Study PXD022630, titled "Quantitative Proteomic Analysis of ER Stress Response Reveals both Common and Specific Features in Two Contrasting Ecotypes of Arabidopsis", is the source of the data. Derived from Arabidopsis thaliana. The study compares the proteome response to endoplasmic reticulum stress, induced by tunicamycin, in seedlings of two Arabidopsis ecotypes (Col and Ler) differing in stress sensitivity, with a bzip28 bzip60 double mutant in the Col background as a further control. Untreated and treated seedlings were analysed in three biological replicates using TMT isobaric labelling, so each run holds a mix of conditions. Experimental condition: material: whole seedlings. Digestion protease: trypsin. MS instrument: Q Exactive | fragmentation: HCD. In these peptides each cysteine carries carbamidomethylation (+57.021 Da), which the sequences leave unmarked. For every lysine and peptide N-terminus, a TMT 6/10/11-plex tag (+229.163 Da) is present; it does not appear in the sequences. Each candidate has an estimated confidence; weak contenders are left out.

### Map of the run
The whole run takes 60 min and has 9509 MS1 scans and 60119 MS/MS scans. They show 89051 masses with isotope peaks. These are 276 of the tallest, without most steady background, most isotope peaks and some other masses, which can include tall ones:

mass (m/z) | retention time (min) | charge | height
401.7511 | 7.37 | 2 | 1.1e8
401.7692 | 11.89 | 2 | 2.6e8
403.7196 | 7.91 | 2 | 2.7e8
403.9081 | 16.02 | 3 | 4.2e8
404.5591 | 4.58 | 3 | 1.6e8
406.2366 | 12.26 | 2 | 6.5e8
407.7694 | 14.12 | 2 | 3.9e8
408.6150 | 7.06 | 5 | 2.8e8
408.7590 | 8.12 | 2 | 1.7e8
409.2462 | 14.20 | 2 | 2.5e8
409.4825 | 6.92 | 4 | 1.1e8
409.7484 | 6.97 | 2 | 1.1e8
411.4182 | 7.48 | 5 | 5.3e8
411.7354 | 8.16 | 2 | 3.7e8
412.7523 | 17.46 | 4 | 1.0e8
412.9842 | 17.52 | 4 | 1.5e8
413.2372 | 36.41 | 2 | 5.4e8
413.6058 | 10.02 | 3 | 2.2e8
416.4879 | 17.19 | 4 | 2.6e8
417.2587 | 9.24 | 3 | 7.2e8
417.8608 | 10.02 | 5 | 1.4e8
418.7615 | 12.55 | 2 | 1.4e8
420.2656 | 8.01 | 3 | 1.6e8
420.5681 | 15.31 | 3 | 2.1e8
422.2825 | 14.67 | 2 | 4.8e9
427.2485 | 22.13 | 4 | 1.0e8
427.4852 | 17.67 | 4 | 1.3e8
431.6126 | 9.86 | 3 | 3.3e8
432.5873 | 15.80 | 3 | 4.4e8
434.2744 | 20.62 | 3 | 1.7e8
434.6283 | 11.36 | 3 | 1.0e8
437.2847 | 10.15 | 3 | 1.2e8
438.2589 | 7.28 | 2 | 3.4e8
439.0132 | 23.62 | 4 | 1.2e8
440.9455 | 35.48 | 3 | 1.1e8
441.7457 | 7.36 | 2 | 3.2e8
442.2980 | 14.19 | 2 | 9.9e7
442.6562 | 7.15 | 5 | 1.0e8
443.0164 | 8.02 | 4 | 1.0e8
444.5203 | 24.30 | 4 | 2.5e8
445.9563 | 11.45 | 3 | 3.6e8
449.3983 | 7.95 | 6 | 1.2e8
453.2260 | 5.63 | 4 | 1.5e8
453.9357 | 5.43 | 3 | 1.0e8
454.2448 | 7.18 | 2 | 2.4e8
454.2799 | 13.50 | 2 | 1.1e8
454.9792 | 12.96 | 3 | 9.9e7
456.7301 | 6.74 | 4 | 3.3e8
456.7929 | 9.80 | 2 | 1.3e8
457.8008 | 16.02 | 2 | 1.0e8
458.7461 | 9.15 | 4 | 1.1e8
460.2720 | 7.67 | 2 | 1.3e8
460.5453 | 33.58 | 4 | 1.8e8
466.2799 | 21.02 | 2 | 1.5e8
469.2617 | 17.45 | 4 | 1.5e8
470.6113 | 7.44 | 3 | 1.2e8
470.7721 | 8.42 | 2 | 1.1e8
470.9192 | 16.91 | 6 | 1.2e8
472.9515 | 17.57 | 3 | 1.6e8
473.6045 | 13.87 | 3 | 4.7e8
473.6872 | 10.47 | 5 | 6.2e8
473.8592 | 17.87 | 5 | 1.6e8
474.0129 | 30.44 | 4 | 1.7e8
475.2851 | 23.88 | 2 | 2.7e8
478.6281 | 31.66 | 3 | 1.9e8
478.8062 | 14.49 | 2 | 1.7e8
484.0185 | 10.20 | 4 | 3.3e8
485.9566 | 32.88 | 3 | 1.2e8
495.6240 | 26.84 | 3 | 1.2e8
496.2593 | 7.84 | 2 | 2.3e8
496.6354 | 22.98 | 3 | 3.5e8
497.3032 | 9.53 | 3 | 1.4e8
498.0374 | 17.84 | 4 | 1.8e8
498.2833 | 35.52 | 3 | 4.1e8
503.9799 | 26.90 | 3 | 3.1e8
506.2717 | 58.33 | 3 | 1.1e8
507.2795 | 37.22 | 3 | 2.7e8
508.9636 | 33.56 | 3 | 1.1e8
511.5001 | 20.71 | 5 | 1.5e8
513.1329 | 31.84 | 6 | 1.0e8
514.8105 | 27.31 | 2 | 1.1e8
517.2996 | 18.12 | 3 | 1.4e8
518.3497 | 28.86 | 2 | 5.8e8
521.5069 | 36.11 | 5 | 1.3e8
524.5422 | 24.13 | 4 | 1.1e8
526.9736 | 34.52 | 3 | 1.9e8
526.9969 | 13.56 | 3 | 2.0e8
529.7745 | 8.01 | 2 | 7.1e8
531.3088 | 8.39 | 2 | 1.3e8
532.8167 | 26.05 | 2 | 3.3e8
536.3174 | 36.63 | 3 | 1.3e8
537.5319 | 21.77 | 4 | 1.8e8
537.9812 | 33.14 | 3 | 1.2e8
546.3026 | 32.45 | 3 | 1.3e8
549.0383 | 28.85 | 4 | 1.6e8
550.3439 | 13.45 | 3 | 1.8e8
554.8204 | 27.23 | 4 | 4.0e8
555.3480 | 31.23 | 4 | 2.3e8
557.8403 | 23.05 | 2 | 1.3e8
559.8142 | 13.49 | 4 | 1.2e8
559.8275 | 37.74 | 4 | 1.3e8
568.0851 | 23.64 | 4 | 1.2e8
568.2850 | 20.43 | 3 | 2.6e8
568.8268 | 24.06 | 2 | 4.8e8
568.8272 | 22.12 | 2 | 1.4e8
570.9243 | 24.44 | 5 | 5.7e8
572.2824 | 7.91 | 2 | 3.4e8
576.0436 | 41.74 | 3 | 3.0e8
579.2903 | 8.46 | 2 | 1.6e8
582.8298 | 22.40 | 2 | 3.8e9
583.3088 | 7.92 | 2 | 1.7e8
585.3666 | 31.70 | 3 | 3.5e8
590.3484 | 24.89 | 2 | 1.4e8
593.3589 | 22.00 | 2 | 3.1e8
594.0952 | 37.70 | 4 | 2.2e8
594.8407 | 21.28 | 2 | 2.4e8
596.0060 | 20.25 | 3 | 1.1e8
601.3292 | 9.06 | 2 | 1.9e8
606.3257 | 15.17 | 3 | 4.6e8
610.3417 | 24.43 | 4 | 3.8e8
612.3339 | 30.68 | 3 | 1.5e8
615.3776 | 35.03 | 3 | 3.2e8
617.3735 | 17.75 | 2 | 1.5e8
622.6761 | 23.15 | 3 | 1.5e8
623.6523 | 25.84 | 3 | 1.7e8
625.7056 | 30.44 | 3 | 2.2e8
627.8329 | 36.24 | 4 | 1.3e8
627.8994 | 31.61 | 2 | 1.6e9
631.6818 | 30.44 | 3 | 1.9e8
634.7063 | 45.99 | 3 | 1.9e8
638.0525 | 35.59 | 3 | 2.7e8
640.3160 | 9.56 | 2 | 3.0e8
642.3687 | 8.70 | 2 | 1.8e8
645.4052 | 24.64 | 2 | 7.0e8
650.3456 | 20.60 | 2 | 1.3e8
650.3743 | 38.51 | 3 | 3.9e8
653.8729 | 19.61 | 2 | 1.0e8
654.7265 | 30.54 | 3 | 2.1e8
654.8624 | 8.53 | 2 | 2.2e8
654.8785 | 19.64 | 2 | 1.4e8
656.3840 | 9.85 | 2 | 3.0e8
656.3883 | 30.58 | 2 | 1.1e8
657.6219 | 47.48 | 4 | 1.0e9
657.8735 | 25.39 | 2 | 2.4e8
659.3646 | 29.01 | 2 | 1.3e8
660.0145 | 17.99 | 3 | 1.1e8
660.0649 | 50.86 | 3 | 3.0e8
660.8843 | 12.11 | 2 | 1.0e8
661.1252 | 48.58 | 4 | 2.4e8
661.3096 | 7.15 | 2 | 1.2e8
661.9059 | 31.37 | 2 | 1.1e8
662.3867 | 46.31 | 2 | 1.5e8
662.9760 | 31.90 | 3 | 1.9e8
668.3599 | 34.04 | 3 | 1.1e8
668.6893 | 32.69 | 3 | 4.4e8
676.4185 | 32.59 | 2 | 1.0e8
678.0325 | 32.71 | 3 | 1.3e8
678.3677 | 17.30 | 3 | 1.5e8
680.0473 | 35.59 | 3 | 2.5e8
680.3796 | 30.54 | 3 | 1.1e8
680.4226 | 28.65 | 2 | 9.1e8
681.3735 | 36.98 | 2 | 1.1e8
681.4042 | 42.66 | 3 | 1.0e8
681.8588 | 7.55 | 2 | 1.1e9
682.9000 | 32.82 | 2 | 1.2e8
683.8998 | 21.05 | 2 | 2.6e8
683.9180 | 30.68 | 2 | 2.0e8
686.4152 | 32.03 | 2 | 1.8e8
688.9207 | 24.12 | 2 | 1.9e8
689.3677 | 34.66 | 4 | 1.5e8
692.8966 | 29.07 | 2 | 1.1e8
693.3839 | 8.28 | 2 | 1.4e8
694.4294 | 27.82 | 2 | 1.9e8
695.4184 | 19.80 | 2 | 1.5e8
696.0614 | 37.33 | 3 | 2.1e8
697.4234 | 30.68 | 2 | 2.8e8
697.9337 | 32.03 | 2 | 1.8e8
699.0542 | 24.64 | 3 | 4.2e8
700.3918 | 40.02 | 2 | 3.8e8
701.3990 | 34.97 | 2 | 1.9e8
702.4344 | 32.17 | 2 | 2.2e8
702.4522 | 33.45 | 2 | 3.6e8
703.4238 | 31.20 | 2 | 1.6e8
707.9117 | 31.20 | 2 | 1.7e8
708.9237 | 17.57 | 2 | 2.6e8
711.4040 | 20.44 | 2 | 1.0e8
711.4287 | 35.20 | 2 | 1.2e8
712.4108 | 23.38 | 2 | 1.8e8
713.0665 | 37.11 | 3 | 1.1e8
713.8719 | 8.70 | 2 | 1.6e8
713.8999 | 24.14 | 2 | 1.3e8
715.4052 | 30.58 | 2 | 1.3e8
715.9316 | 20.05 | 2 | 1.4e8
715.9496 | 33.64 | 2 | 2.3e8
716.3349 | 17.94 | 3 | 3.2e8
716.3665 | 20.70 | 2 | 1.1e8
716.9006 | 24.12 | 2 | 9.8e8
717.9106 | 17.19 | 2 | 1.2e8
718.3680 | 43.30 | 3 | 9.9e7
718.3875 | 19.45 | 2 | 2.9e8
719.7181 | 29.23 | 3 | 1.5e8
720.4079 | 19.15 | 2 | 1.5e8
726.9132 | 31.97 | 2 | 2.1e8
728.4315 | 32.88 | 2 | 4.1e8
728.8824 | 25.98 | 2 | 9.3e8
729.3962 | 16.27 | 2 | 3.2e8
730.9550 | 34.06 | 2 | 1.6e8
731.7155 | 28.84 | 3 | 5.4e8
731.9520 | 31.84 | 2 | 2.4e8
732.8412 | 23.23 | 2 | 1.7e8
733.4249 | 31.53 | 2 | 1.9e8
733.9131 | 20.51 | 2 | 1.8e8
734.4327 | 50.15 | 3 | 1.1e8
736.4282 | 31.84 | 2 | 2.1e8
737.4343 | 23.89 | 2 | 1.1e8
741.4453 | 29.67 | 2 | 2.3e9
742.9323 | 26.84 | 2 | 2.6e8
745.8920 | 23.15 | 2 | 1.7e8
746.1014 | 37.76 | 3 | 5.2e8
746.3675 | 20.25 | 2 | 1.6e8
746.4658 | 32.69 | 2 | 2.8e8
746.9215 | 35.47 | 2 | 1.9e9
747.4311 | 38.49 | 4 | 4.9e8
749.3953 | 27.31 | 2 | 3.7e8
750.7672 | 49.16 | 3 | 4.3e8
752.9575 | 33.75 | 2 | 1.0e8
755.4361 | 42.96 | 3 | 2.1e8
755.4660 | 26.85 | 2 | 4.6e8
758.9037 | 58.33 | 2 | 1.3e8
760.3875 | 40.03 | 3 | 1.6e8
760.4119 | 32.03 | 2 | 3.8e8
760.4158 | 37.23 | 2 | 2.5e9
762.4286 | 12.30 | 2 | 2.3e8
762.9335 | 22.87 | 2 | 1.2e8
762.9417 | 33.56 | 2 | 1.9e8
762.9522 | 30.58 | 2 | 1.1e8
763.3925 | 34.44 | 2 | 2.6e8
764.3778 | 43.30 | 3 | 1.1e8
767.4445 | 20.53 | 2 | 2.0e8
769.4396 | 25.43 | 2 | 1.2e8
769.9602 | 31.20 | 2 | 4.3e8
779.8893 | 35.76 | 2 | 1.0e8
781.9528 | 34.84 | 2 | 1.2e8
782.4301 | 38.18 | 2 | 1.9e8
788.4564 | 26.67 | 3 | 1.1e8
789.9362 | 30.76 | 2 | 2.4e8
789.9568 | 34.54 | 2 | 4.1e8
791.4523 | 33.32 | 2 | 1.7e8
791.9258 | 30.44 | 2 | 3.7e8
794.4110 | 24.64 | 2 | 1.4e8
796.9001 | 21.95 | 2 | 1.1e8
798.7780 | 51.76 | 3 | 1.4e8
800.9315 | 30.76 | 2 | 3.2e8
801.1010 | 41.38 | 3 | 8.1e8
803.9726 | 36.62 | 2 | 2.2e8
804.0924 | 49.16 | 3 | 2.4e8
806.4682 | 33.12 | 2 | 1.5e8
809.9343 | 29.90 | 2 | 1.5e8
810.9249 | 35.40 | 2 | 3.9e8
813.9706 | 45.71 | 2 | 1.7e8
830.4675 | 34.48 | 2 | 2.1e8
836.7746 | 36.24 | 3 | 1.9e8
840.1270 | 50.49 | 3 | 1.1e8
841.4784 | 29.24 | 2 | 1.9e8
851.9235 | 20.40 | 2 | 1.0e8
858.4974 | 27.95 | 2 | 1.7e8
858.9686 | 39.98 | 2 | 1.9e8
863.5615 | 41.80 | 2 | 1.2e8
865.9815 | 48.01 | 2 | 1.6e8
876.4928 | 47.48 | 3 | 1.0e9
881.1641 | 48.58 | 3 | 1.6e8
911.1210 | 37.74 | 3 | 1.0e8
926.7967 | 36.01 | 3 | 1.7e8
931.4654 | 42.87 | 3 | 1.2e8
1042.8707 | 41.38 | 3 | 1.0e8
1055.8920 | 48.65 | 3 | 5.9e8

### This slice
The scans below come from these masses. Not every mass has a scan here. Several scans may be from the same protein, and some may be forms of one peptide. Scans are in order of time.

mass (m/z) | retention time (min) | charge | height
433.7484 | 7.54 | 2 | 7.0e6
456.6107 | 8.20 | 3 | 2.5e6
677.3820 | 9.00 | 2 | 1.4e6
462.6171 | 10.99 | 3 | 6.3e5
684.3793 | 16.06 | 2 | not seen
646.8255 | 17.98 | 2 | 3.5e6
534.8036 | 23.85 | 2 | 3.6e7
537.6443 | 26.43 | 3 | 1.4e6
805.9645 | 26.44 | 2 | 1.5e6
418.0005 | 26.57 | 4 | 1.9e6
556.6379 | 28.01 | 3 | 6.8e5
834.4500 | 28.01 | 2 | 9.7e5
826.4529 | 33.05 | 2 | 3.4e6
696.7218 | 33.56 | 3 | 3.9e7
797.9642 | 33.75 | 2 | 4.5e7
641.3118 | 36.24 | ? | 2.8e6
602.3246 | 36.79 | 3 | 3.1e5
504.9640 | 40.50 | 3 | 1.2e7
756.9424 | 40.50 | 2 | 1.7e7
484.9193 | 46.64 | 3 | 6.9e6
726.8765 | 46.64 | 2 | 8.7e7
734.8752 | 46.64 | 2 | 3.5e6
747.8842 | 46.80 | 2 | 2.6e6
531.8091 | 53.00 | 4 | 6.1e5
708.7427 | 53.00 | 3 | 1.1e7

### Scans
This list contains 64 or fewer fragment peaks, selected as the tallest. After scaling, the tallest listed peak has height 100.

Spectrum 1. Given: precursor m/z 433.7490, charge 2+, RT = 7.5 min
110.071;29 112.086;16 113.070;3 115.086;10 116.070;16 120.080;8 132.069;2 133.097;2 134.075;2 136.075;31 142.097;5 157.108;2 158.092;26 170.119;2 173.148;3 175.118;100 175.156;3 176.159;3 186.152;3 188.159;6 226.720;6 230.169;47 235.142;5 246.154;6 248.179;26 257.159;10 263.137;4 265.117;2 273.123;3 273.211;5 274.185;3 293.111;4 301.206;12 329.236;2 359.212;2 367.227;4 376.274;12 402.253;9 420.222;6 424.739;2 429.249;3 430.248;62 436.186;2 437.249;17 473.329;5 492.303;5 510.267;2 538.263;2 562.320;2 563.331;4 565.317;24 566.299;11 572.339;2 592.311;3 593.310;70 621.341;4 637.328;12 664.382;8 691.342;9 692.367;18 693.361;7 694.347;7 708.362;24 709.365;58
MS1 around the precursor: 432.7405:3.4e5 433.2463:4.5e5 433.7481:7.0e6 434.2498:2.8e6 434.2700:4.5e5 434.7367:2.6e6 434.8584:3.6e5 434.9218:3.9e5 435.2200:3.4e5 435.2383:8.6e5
Best match: no peptide assigned

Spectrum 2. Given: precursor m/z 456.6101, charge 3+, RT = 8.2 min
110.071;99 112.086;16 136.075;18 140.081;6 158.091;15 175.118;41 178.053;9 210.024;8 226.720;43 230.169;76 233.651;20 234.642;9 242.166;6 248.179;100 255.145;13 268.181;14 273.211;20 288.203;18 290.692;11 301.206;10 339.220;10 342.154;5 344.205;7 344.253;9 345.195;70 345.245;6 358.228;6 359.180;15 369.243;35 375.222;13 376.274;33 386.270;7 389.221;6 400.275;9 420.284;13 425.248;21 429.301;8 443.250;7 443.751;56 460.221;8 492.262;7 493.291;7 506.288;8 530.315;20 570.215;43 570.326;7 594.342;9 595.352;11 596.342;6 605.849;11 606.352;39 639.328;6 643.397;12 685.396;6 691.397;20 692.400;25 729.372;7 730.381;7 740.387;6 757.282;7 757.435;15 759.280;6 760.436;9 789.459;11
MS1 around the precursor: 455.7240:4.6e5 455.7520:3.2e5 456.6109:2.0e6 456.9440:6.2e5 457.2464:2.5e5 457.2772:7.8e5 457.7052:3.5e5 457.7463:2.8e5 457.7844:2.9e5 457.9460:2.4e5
Best match: RPPPPSMK - 90%
Source protein: A_IG002N01.4 protein (A_IG002N01.4, O04604)
Interpreted peaks: 376.274 is y1; 594.342 is y3; 691.397 is y4; 443.250 is y6^2; 386.270 is b1; 242.166 is b2^2; 290.692 is b3^2; 339.220 is b4^2; 233.651 is b2-17^2; 757.435 is b5-17; 112.086 is Imm-R-17; 230.169 is tag ion

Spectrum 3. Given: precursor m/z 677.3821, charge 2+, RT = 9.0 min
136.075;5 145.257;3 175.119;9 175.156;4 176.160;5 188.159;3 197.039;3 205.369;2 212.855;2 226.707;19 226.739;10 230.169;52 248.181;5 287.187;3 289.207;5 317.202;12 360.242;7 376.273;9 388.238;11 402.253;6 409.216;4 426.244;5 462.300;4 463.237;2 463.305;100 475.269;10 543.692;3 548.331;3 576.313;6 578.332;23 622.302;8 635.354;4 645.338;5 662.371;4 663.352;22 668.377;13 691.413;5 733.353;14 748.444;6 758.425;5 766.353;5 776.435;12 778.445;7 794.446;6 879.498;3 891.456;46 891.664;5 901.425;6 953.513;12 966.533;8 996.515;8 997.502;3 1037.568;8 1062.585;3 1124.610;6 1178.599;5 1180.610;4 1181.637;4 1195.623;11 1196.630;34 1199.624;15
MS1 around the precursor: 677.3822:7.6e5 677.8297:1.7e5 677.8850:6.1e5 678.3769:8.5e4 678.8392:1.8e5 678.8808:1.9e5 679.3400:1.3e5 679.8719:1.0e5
Best match: SASTSLN(deam)SK - 99%
Source protein: T-complex protein 1 subunit delta (CCT4, Q9LV21)
Interpreted peaks: 376.273 is y1; 463.305 is y2; 578.332 is y3; 691.413 is y4; 778.445 is y5; 879.498 is y6; 966.533 is y7; 1037.568 is y8; 317.202 is b1; 388.238 is b2; 475.269 is b3; 576.313 is b4; 663.352 is b5; 776.435 is b6; 891.456 is b7; 645.338 is b5-18; 758.425 is b6-18; 289.207 is a1; 360.242 is a2; 635.354 is a5; 748.444 is a6; 668.377 is p-18^2; 230.169 is tag ion

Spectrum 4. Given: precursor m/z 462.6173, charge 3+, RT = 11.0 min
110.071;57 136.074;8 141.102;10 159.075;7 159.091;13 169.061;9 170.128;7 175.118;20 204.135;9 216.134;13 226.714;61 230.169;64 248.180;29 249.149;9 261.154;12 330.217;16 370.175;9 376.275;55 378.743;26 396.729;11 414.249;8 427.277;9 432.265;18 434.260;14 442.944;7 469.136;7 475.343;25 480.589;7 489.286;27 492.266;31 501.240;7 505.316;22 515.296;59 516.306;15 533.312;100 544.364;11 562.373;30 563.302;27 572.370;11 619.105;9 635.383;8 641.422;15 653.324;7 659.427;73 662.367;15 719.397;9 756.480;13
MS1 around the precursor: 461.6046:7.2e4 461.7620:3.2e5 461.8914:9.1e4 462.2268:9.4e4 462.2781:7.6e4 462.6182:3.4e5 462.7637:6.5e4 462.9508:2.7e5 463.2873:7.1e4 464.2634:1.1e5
Best match: TTTPPPSVK - 99%
Source protein: A_IG002N01.4 protein (A_IG002N01.4, O04604)
Interpreted peaks: 376.275 is y1; 475.343 is y2; 562.373 is y3; 659.427 is y4; 330.217 is y4^2; 756.480 is y5; 378.743 is y5^2; 432.265 is b2; 533.312 is b3; 544.364 is y3-18; 641.422 is y4-18; 515.296 is b3-18; 505.316 is a3; 230.169 is tag ion; 516.306 is b3-18+i

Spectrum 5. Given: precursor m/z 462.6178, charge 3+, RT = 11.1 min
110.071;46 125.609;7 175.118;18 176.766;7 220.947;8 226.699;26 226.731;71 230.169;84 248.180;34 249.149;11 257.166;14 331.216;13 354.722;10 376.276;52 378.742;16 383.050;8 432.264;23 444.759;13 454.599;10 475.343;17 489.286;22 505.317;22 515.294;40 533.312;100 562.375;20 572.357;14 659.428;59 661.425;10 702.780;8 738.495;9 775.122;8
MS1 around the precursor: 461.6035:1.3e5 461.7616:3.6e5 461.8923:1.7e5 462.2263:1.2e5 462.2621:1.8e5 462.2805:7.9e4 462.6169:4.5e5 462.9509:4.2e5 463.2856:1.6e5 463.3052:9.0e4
The same precursor as scan 4 and at about the same time. Recurring here: that scan's b2, b3, y1, y2, y3, y4 and y5^2.
Best match: TTTPPPSVK - 99%
Source protein: A_IG002N01.4 protein (A_IG002N01.4, O04604)
Interpreted peaks: 376.276 is y1; 475.343 is y2; 562.375 is y3; 659.428 is y4; 378.742 is y5^2; 331.216 is b1; 432.264 is b2; 533.312 is b3; 505.317 is a3; 230.169 is tag ion

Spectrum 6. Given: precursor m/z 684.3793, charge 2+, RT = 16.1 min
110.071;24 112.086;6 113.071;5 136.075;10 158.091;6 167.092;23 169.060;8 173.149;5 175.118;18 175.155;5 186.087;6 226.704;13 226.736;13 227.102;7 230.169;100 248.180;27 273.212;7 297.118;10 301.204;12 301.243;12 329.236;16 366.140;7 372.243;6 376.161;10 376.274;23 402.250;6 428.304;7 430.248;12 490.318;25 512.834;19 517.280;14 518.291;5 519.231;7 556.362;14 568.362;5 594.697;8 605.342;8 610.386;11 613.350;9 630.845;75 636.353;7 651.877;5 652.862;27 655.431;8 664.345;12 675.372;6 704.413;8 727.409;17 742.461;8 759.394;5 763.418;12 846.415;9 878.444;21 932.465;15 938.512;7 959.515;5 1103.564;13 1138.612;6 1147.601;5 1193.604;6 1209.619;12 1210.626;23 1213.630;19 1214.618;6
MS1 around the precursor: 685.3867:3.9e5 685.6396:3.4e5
Best match: AESFVDNK - 99%
Source protein: T-complex protein 1 subunit delta (CCT4, Q9LV21)
Interpreted peaks: 376.274 is y1; 490.318 is y2; 605.342 is y3; 704.413 is y4; 938.512 is y6; 301.204 is b1; 430.248 is b2; 517.280 is b3; 664.345 is b4; 763.418 is b5; 878.444 is b6; 273.212 is a1; 402.250 is a2; 636.353 is a4; 675.372 is p-18^2; 230.169 is tag ion; 518.291 is b3+i

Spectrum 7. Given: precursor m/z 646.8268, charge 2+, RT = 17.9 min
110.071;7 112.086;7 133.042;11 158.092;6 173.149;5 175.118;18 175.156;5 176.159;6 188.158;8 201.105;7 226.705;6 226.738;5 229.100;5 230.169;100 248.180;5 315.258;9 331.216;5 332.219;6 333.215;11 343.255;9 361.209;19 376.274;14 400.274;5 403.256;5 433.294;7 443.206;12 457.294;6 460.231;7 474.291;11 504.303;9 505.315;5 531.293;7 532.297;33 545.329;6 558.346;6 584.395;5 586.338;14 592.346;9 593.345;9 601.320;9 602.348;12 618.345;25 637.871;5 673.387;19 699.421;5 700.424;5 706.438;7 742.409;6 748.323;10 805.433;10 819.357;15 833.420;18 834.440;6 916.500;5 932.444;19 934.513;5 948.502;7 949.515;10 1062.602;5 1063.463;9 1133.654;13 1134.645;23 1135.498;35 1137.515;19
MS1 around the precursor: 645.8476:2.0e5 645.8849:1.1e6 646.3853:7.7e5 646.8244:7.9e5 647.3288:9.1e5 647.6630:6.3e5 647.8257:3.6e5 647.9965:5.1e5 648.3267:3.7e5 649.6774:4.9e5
Best match: MLAGACPMGR - 99%
Source protein: hypothetical protein (AT9943_LOCUS15448, A0A7G2EWV0)
Interpreted peaks: 175.118 is y1; 460.231 is y4; 748.323 is y7; 819.357 is y8; 932.444 is y9; 361.209 is b1; 474.291 is b2; 545.329 is b3; 602.348 is b4; 673.387 is b5; 833.420 is b6; 158.092 is y1-17; 443.206 is y4-17; 333.215 is a1; 805.433 is a6; 112.086 is Imm-R-17; 133.042 is Imm-C(cam); 230.169 is tag ion

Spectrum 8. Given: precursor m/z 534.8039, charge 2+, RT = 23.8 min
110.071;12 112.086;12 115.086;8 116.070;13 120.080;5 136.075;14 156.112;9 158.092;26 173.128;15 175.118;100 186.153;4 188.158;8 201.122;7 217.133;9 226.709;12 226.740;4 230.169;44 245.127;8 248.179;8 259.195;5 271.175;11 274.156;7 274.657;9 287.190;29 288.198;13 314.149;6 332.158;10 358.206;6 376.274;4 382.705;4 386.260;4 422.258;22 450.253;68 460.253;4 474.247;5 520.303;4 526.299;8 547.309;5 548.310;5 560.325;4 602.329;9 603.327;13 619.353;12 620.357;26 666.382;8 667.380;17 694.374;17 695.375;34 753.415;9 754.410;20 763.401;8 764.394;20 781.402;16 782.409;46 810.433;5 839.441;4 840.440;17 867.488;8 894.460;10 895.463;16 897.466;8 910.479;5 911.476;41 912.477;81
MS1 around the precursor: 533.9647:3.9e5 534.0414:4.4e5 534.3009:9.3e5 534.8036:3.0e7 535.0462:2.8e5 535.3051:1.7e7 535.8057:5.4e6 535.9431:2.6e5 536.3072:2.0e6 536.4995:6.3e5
Best match: GYPFSLR - 99%
Source protein: UDP-arabinopyranose mutase 1 (RGP1, Q9SRT9) (or a close relative)
Interpreted peaks: 175.118 is y1; 288.198 is y2; 619.353 is y5; 782.409 is y6; 287.190 is b1; 450.253 is b2; 547.309 is b3; 694.374 is b4; 781.402 is b5; 158.092 is y1-17; 271.175 is y2-17; 358.206 is y3-17; 602.329 is y5-17; 764.394 is y6-18; 382.705 is y6-18^2; 763.401 is b5-18; 259.195 is a1; 422.258 is a2; 666.382 is a4; 753.415 is a5; 173.128 is SL-28 internal; 201.122 is SL internal; 217.133 is PF-28 internal; 245.127 is PF internal; 314.149 is PFS-18 internal; 332.158 is PFS internal; 112.086 is Imm-R-17; 120.080 is Imm-F; 136.075 is Imm-Y; 230.169 is tag ion

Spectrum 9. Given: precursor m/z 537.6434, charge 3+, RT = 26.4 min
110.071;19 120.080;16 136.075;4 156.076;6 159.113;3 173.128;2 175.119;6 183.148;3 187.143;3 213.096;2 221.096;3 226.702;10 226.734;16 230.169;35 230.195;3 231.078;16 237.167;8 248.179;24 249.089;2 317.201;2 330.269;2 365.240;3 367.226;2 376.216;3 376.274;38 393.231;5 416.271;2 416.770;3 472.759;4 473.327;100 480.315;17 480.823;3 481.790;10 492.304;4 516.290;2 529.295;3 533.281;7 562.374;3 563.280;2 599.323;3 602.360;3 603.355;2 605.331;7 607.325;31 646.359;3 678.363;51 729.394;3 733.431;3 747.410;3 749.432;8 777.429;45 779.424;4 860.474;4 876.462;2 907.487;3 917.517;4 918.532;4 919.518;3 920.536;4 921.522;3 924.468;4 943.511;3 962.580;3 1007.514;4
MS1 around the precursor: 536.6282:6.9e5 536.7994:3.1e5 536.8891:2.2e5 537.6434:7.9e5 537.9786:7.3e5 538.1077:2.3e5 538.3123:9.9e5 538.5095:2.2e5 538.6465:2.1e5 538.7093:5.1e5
Best match: YVDAVM(ox)TIPK - 99%
Source protein: UDP-arabinopyranose mutase 1 (RGP1, Q9SRT9) (or a close relative)
Interpreted peaks: 376.274 is y1; 473.327 is y2; 237.167 is y2^2; 393.231 is b1; 492.304 is b2; 607.325 is b3; 678.363 is b4; 777.429 is b5; 924.468 is b6; 860.474 is b6-64; 1007.514 is b7-18; 365.240 is a1; 749.432 is a5; 221.096 is M(ox)T-28 internal; 231.078 is M(ox)T-18 internal; 249.089 is M(ox)T internal; 136.075 is Imm-Y; 230.169 is tag ion

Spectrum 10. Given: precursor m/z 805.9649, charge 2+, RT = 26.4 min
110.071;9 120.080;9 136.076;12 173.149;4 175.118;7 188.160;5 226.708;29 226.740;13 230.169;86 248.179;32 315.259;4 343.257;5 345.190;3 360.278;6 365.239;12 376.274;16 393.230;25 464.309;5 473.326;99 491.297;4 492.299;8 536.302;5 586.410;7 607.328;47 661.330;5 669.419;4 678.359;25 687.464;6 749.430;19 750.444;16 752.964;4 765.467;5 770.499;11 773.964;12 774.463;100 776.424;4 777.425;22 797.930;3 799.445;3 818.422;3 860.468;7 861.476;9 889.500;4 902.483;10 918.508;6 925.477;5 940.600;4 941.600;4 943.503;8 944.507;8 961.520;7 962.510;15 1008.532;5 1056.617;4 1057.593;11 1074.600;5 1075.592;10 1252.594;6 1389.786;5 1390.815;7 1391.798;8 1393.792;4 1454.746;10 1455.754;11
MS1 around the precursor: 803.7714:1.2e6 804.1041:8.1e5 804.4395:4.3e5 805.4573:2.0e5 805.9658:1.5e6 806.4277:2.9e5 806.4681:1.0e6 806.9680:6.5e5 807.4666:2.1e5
The same neutral mass as scan 9, at another charge and at about the same time. The peaks in common include that scan's b1, b2, b3, b4, b5, y1 and y2.
Best match: YVDAVM(ox)TIPK - 99%
Source protein: UDP-arabinopyranose mutase 1 (RGP1, Q9SRT9) (or a close relative)
Interpreted peaks: 376.274 is y1; 473.326 is y2; 586.410 is y3; 687.464 is y4; 393.230 is b1; 492.299 is b2; 607.328 is b3; 678.359 is b4; 777.425 is b5; 770.499 is y5-64; 940.600 is y7-64; 860.468 is b6-64; 961.520 is b7-64; 1074.600 is b8-64; 365.239 is a1; 464.309 is a2; 749.430 is a5; 773.964 is p-64^2; 136.076 is Imm-Y; 230.169 is tag ion; 750.444 is a5+i; 941.600 is y7-64+i

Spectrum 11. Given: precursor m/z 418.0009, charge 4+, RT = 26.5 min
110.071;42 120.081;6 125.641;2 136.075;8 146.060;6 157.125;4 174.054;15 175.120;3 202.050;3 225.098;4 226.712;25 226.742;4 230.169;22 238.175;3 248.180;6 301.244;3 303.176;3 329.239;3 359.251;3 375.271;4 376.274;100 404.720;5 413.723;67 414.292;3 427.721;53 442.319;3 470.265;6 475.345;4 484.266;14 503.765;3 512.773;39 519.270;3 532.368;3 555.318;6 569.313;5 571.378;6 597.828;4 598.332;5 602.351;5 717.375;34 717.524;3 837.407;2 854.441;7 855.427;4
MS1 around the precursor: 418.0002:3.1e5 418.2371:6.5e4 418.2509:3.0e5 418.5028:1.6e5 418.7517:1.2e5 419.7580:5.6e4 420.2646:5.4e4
Best match: VICDHLGLGVK - 99%
Source protein: UDP-arabinopyranose mutase 1 (RGP1, Q9SRT9)
Interpreted peaks: 376.274 is y1; 475.345 is y2; 238.175 is y2^2; 532.368 is y3; 329.239 is b1; 442.319 is b2; 602.351 is b3; 717.375 is b4; 854.441 is b5; 427.721 is b5^2; 484.266 is b6^2; 512.773 is b7^2; 569.313 is b8^2; 597.828 is b9^2; 359.251 is y1-17; 503.765 is b7-18^2; 301.244 is a1; 110.071 is Imm-H; 230.169 is tag ion; 598.332 is b9^2+i

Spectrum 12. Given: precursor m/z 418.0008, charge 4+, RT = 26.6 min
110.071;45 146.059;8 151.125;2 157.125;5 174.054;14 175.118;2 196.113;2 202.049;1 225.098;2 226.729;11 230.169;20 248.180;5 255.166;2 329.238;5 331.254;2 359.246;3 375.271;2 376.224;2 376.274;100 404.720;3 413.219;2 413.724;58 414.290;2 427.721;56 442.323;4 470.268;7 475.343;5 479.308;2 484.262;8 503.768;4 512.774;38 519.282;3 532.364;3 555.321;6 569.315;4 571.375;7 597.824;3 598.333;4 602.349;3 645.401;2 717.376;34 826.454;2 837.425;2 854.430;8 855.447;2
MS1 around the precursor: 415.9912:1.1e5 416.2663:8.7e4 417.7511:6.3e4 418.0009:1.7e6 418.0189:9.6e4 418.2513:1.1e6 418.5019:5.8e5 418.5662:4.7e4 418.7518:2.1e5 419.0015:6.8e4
Same precursor as scan 11 and at about the same time. Recurring here: that scan's b5^2, b6^2, b7^2, b8^2, b9^2, y1, y2 and y3.
Best match: VICDHLGLGVK - 99%
Source protein: UDP-arabinopyranose mutase 1 (RGP1, Q9SRT9)
Interpreted peaks: 376.274 is y1; 475.343 is y2; 532.364 is y3; 329.238 is b1; 442.323 is b2; 602.349 is b3; 717.376 is b4; 854.430 is b5; 427.721 is b5^2; 484.262 is b6^2; 512.774 is b7^2; 569.315 is b8^2; 597.824 is b9^2; 359.246 is y1-17; 503.768 is b7-18^2; 110.071 is Imm-H; 230.169 is tag ion; 598.333 is b9^2+i; 855.447 is b5+i

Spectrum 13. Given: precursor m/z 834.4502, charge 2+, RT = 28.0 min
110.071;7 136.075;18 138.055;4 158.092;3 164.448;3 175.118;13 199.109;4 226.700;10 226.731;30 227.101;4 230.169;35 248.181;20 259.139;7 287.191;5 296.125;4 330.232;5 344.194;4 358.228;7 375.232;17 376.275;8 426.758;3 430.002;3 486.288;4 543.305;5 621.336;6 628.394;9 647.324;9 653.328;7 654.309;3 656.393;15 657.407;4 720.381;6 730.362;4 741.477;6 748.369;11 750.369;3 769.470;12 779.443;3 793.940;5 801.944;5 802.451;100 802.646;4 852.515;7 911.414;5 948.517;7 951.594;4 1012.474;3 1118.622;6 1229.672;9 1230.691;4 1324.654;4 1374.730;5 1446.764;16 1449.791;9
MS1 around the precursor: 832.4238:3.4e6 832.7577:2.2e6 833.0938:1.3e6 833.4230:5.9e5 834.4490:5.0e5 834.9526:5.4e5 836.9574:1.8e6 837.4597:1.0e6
Best match: GAQGIIM(ox)VYDVTR - 99%
Source protein: Ras-related protein RABC1 (RABC1, O23657)
Interpreted peaks: 175.118 is y1; 375.232 is y3; 653.328 is y5; 287.191 is b1; 358.228 is b2; 486.288 is b3; 543.305 is b4; 656.393 is b5; 769.470 is b6; 158.092 is y1-17; 259.139 is y2-17; 948.517 is y8-64; 1118.622 is y10-64; 647.324 is y11-17^2; 852.515 is b7-64; 1229.672 is b10-64; 1374.730 is b11-18; 330.232 is a2; 628.394 is a5; 741.477 is a6; 802.451 is p-64^2; 136.075 is Imm-Y; 230.169 is tag ion; 1230.691 is b10-64+i

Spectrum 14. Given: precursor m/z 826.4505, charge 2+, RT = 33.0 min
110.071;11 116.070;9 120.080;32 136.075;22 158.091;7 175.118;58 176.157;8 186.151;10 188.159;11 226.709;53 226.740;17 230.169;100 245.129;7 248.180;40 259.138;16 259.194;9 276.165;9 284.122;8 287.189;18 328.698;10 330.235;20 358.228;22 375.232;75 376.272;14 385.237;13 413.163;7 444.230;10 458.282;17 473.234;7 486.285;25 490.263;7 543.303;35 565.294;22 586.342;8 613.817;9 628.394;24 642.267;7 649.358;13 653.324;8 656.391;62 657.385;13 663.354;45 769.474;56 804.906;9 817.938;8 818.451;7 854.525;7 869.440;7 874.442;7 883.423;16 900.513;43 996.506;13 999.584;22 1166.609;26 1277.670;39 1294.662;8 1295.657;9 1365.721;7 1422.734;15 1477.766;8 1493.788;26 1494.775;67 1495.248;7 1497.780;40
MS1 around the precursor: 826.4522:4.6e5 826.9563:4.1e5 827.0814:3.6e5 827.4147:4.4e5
Compared with scan 13, this peptide measures about 16.00 Da lighter. Recurring here: scan 13's b2, b3, b4, b5, b6, y1, y3 and y5.
Best match: GAQGIIMVYDVTR - 99%
Source protein: Ras-related protein RABC1 (RABC1, O23657)
Interpreted peaks: 175.118 is y1; 276.165 is y2; 375.232 is y3; 490.263 is y4; 653.324 is y5; 883.423 is y7; 996.506 is y8; 1166.609 is y10; 1294.662 is y11; 1365.721 is y12; 287.189 is b1; 358.228 is b2; 486.285 is b3; 543.303 is b4; 656.391 is b5; 769.474 is b6; 900.513 is b7; 999.584 is b8; 1277.670 is b10; 1477.766 is b12; 158.091 is y1-17; 259.138 is y2-17; 473.234 is y4-17; 259.194 is a1; 330.235 is a2; 458.282 is a3; 628.394 is a5; 817.938 is p-17^2; 245.129 is IM internal; 136.075 is Imm-Y; 230.169 is tag ion; 657.385 is b5+i; 818.451 is p-17^2+i; 1295.657 is y11+i

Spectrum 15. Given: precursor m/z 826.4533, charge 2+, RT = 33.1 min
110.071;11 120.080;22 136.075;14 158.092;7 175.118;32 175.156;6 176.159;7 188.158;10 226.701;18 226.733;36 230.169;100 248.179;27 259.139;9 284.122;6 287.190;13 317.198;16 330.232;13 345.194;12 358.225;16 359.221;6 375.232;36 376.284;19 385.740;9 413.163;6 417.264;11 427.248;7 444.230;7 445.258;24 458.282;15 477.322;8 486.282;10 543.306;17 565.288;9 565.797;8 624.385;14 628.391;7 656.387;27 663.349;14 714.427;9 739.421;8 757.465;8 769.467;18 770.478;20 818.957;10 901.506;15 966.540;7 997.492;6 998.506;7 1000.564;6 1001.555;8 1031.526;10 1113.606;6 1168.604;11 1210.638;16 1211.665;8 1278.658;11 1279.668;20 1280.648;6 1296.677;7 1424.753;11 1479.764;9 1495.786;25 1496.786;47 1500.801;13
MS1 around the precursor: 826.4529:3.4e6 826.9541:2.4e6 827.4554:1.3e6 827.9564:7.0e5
Same precursor as scan 14 and at about the same time. Shared peaks include scan 14's b1, b2, b3, b4, b5, b6, y1 and y3.
Best match: GAQGIIMVYDVTR - 99%
Source protein: Ras-related protein RABC1 (RABC1, O23657)
Interpreted peaks: 175.118 is y1; 375.232 is y3; 287.190 is b1; 358.225 is b2; 486.282 is b3; 543.306 is b4; 656.387 is b5; 769.467 is b6; 158.092 is y1-17; 259.139 is y2-17; 330.232 is a2; 458.282 is a3; 628.391 is a5; 136.075 is Imm-Y; 230.169 is tag ion

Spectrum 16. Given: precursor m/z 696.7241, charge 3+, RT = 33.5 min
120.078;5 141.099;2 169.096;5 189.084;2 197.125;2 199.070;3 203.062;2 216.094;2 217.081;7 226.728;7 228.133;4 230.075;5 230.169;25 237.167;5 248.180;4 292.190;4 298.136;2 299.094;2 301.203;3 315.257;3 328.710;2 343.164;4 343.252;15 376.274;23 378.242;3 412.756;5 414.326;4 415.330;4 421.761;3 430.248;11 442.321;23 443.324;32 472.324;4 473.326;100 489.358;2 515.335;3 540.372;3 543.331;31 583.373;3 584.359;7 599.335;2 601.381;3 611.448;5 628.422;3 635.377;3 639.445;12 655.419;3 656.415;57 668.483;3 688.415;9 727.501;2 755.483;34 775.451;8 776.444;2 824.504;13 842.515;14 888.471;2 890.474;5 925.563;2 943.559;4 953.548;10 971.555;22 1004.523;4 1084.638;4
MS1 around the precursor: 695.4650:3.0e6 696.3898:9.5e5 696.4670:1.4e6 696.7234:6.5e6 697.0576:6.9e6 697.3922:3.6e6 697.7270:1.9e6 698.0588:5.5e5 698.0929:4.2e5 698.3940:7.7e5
Best match: AELLVSELNDSSQPK - 99%
Source protein: a variant or close relative of hypothetical protein (AT9943_LOCUS15448, A0A7G2EWV0)
Interpreted peaks: 376.274 is y1; 473.326 is y2; 237.167 is y2^2; 601.381 is y3; 688.415 is y4; 775.451 is y5; 890.474 is y6; 1004.523 is y7; 301.203 is b1; 430.248 is b2; 543.331 is b3; 656.415 is b4; 755.483 is b5; 842.515 is b6; 971.555 is b7; 1084.638 is b8; 583.373 is y3-18; 584.359 is y3-17; 824.504 is b6-18; 953.548 is b7-18; 515.335 is a3; 628.422 is a4; 943.559 is a7; 189.084 is SE-28 internal; 199.070 is SE-18 internal; 203.062 is DS internal; 216.094 is SQ internal; 217.081 is SE internal; 228.133 is LN internal; 230.075 is ND internal; 343.164 is LND internal; 230.169 is tag ion; 776.444 is y5+i

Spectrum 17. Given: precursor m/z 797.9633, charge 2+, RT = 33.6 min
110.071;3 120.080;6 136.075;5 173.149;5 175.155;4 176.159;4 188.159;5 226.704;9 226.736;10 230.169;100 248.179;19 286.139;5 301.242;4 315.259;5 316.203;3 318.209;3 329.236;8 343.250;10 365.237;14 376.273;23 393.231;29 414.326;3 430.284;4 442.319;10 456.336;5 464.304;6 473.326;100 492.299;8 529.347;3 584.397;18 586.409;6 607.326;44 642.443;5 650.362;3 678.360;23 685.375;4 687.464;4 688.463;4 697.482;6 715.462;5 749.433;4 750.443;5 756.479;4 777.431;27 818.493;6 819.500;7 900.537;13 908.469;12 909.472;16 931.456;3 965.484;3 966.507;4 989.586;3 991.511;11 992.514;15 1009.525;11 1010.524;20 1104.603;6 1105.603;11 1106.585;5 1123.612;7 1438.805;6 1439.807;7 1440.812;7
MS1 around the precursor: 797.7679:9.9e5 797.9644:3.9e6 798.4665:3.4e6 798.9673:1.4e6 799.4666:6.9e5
Relative to scan 9, the neutral mass is about 16.00 Da lighter. Shared peaks include that scan's b1, b2, b3, b4, b5, y1 and y2. Moved by the same mass: that scan's b6 to 908.469.
Best match: YVDAVMTIPK - 99%
Source protein: UDP-arabinopyranose mutase 1 (RGP1, Q9SRT9) (or a close relative)
Interpreted peaks: 376.273 is y1; 473.326 is y2; 586.409 is y3; 818.493 is y5; 393.231 is b1; 492.299 is b2; 607.326 is b3; 678.360 is b4; 777.431 is b5; 908.469 is b6; 1009.525 is b7; 900.537 is y6-17; 991.511 is b7-18; 365.237 is a1; 464.304 is a2; 650.362 is a4; 749.433 is a5; 286.139 is VDA internal; 136.075 is Imm-Y; 230.169 is tag ion

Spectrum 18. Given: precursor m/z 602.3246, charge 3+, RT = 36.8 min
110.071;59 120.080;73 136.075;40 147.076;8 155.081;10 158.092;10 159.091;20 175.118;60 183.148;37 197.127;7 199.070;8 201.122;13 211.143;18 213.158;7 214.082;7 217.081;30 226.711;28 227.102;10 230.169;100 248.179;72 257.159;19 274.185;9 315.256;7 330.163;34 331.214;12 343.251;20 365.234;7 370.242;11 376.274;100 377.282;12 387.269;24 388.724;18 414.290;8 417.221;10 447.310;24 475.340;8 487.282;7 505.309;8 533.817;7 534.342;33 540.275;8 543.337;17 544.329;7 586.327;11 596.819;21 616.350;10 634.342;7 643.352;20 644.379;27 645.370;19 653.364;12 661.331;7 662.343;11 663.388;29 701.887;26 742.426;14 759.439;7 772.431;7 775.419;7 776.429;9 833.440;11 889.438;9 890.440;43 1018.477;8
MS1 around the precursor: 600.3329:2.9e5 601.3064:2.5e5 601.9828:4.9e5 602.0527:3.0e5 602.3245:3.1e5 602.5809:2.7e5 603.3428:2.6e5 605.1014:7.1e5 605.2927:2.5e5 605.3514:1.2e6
Best match: GEAVGVVMETVTEVR - 85% / anything else - 15%
Source protein: hypothetical protein (At1g67590, A0A654ENF0)
Interpreted peaks: 175.118 is y1; 274.185 is y2; 833.440 is y7; 417.221 is y7^2; 487.282 is b3; 586.327 is b4; 643.352 is b5; 742.426 is b6; 158.092 is y1-17; 257.159 is y2-17; 230.169 is tag ion

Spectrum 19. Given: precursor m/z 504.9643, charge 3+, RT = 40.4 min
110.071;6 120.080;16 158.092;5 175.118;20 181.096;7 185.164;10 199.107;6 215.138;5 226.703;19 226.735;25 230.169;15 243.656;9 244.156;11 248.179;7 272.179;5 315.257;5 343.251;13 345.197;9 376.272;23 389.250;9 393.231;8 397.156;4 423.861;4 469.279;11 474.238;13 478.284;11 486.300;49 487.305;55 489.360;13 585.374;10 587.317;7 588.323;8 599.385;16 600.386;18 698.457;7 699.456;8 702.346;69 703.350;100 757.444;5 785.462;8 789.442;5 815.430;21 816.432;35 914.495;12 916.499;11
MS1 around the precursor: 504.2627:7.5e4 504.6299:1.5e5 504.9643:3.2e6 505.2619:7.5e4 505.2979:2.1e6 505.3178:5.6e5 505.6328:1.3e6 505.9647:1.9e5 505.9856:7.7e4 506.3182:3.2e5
Best match: DELDIVIPTIR - 99%
Source protein: UDP-arabinopyranose mutase 1 (RGP1, Q9SRT9) (or a close relative)
Interpreted peaks: 175.118 is y1; 389.250 is y3; 486.300 is y4; 243.656 is y4^2; 599.385 is y5; 698.457 is y6; 345.197 is b1; 474.238 is b2; 587.317 is b3; 702.346 is b4; 815.430 is b5; 914.495 is b6; 158.092 is y1-17; 469.279 is y4-17; 230.169 is tag ion

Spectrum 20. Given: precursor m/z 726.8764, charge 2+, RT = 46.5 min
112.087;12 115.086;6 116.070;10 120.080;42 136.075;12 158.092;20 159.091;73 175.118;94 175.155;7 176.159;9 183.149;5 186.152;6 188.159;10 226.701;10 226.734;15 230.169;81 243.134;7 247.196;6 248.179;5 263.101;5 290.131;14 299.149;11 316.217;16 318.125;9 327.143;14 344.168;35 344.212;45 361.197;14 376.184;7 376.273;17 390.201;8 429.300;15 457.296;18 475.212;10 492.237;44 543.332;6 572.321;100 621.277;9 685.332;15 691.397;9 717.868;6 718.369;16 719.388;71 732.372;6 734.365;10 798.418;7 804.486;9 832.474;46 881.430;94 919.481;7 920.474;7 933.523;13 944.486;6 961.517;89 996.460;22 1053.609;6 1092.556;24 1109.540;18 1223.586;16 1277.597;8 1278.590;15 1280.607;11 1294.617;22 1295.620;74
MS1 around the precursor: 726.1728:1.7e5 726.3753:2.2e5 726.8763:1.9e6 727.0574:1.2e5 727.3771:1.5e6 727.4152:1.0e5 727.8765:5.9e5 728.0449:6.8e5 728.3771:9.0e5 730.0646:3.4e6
Best match: NLDFLEMWR - 99%
Source protein: UDP-arabinopyranose mutase 1 (RGP1, Q9SRT9) (or a close relative)
Interpreted peaks: 175.118 is y1; 361.197 is y2; 492.237 is y3; 621.277 is y4; 734.365 is y5; 881.430 is y6; 996.460 is y7; 1109.540 is y8; 344.212 is b1; 457.296 is b2; 572.321 is b3; 719.388 is b4; 832.474 is b5; 961.517 is b6; 1092.556 is b7; 158.092 is y1-17; 344.168 is y2-17; 475.212 is y3-17; 944.486 is b6-17; 316.217 is a1; 429.300 is a2; 691.397 is a4; 804.486 is a5; 933.523 is a6; 717.868 is p-18^2; 718.369 is p-17^2; 243.134 is LE internal; 263.101 is DF internal; 290.131 is MW-28 internal; 318.125 is MW internal; 376.184 is LDF internal; 390.201 is FLE internal; 112.087 is Imm-R-17; 120.080 is Imm-F; 159.091 is Imm-W; 230.169 is tag ion

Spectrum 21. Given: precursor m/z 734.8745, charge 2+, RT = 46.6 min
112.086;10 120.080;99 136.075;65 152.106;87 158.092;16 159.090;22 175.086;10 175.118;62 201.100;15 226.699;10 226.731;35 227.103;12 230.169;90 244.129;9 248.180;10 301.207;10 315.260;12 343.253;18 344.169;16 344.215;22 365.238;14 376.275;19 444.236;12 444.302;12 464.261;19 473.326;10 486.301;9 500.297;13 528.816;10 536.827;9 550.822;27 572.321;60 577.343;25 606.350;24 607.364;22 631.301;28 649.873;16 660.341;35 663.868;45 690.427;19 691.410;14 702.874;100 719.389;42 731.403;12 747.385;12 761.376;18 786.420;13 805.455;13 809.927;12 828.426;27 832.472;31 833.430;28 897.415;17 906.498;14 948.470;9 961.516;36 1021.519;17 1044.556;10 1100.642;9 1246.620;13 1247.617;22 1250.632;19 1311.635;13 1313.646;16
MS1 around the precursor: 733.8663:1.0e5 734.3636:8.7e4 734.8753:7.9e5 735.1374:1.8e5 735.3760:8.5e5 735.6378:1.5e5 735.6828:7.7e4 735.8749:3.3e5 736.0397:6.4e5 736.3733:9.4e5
Compared with scan 20, this peptide measures about 16.00 Da heavier. Shared peaks include that scan's b1, b3, b4, b5, b6 and y1. Shifted by that mass: scan 20's y6 to 897.415.
Best match: NLDFLEM(ox)WR - 99%
Source protein: UDP-arabinopyranose mutase 1 (RGP1, Q9SRT9) (or a close relative)
Interpreted peaks: 175.118 is y1; 897.415 is y6; 344.215 is b1; 572.321 is b3; 719.389 is b4; 832.472 is b5; 961.516 is b6; 158.092 is y1-17; 344.169 is y2-17; 444.236 is y3-64; 833.430 is y6-64; 1044.556 is b7-64; 702.874 is p-64^2; 112.086 is Imm-R-17; 120.080 is Imm-F; 159.090 is Imm-W; 230.169 is tag ion

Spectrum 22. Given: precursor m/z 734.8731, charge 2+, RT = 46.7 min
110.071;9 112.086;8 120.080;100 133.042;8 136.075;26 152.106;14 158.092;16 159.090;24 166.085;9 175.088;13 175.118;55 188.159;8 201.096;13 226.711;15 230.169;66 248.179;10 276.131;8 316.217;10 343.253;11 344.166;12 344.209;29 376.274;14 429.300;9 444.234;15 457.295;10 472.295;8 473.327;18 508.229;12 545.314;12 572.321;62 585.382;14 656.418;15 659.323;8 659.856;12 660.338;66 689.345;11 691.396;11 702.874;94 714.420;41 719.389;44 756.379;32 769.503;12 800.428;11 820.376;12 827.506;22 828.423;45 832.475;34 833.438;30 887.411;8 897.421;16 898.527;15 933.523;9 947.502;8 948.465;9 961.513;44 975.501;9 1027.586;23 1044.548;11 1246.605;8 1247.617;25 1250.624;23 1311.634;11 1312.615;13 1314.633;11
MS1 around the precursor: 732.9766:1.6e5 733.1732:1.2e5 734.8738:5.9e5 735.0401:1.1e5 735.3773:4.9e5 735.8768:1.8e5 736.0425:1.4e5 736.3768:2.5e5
The same precursor as scan 21 and at about the same time. Shared peaks include scan 21's b1, b3, b4, b5, b6, y1 and y6.
Best match: NLDFLEM(ox)WR - 99%
Source protein: UDP-arabinopyranose mutase 1 (RGP1, Q9SRT9) (or a close relative)
Interpreted peaks: 175.118 is y1; 508.229 is y3; 897.421 is y6; 344.209 is b1; 457.295 is b2; 572.321 is b3; 719.389 is b4; 832.475 is b5; 961.513 is b6; 158.092 is y1-17; 344.166 is y2-17; 444.234 is y3-64; 948.465 is y7-64; 1044.548 is b7-64; 316.217 is a1; 429.300 is a2; 691.396 is a4; 933.523 is a6; 702.874 is p-64^2; 112.086 is Imm-R-17; 120.080 is Imm-F; 159.090 is Imm-W; 230.169 is tag ion

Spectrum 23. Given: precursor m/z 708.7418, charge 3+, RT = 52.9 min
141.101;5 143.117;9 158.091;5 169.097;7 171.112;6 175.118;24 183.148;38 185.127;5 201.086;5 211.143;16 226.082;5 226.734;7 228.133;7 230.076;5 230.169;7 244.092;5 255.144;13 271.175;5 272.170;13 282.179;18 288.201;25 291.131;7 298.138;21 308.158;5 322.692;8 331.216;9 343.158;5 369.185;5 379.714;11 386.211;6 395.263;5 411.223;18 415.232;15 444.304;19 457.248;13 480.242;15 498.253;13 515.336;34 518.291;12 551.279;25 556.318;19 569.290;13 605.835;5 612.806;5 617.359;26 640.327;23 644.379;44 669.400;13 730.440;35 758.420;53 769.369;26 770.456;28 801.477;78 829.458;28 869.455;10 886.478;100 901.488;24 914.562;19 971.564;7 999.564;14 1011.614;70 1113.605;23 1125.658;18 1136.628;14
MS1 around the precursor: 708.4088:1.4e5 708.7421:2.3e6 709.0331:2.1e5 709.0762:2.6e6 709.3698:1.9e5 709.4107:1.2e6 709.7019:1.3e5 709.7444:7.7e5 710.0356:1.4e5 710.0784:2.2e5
Best match: TLAENAGLNPIAIVTELR - 99%
Source protein: T-complex protein 1 subunit delta (CCT4, Q9LV21)
Interpreted peaks: 175.118 is y1; 288.201 is y2; 518.291 is y4; 617.359 is y5; 730.440 is y6; 801.477 is y7; 914.562 is y8; 1011.614 is y9; 1125.658 is y10; 331.216 is b1; 444.304 is b2; 515.336 is b3; 644.379 is b4; 758.420 is b5; 829.458 is b6; 886.478 is b7; 999.564 is b8; 1113.605 is b9; 158.091 is y1-17; 271.175 is y2-17; 869.455 is b7-17; 971.564 is a8; 143.117 is GL-28 internal; 171.112 is GL internal; 183.148 is PI-28 internal; 185.127 is LA internal; 201.086 is AE internal; 211.143 is PI internal; 226.082 is EN-18 internal; 228.133 is LN internal; 244.092 is EN internal; 282.179 is PIA internal; 395.263 is PIAI internal; 230.169 is tag ion

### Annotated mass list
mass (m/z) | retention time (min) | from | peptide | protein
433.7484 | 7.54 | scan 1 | not assigned | -
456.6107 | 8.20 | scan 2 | RPPPPSMK | A_IG002N01.4 protein (O04604)
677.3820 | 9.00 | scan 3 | SASTSLN(deam)SK | CCT4
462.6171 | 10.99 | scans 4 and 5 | TTTPPPSVK | A_IG002N01.4 protein (O04604)
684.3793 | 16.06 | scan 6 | AESFVDNK | CCT4
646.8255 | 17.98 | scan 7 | MLAGACPMGR | hypothetical protein (A0A7G2EWV0)
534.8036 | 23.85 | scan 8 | GYPFSLR | RGP1 (or a close relative)
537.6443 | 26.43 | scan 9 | YVDAVM(ox)TIPK | RGP1 (or a close relative)
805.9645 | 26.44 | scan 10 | YVDAVM(ox)TIPK | RGP1 (or a close relative)
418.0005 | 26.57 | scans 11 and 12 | VICDHLGLGVK | RGP1
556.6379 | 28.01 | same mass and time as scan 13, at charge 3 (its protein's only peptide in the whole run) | GAQGIIM(ox)VYDVTR | RABC1 (rests on one peptide)
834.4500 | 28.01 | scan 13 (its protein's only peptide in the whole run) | GAQGIIM(ox)VYDVTR | RABC1 (rests on one peptide)
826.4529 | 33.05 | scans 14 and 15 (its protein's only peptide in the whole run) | GAQGIIMVYDVTR | RABC1 (rests on one peptide)
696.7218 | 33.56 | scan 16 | AELLVSELNDSSQPK | a variant or close relative of hypothetical protein (A0A7G2EWV0)
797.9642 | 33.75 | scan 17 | YVDAVMTIPK | RGP1 (or a close relative)
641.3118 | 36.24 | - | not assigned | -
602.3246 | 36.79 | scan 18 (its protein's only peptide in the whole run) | GEAVGVVMETVTEVR | hypothetical protein (A0A654ENF0) (rests on one peptide)
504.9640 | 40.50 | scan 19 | DELDIVIPTIR | RGP1 (or a close relative)
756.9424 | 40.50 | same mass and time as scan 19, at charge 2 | DELDIVIPTIR | RGP1 (or a close relative)
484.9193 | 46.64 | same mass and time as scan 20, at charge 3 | NLDFLEMWR | RGP1 (or a close relative)
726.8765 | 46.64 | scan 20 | NLDFLEMWR | RGP1 (or a close relative)
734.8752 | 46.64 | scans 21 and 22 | NLDFLEM(ox)WR | RGP1 (or a close relative)
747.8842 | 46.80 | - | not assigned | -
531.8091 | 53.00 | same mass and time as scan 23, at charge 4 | TLAENAGLNPIAIVTELR | CCT4
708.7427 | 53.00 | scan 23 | TLAENAGLNPIAIVTELR | CCT4

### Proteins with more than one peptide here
- Scans 2, 4 and 5: 2 peptides of A_IG002N01.4 protein (A_IG002N01.4, O04604). These scans cover residues 673-689 of its 1028 residues.
- Scans 3, 6 and 23: 3 peptides of T-complex protein 1 subunit delta (CCT4, Q9LV21). These scans cover residues 17-24, 162-170 and 461-478 of its 536 residues.
- Scans 7 and 16: 2 peptides of hypothetical protein (AT9943_LOCUS15448, A0A7G2EWV0) or of its close relatives.
- Scans 8, 9, 10, 11, 12, 17, 19, 20, 21 and 22: 5 peptides of UDP-arabinopyranose mutase 1 (RGP1, Q9SRT9). These scans cover residues 20-39, 159-165, 199-208 and 255-265 of its 357 residues. 4 of the peptides could also come from a close relative.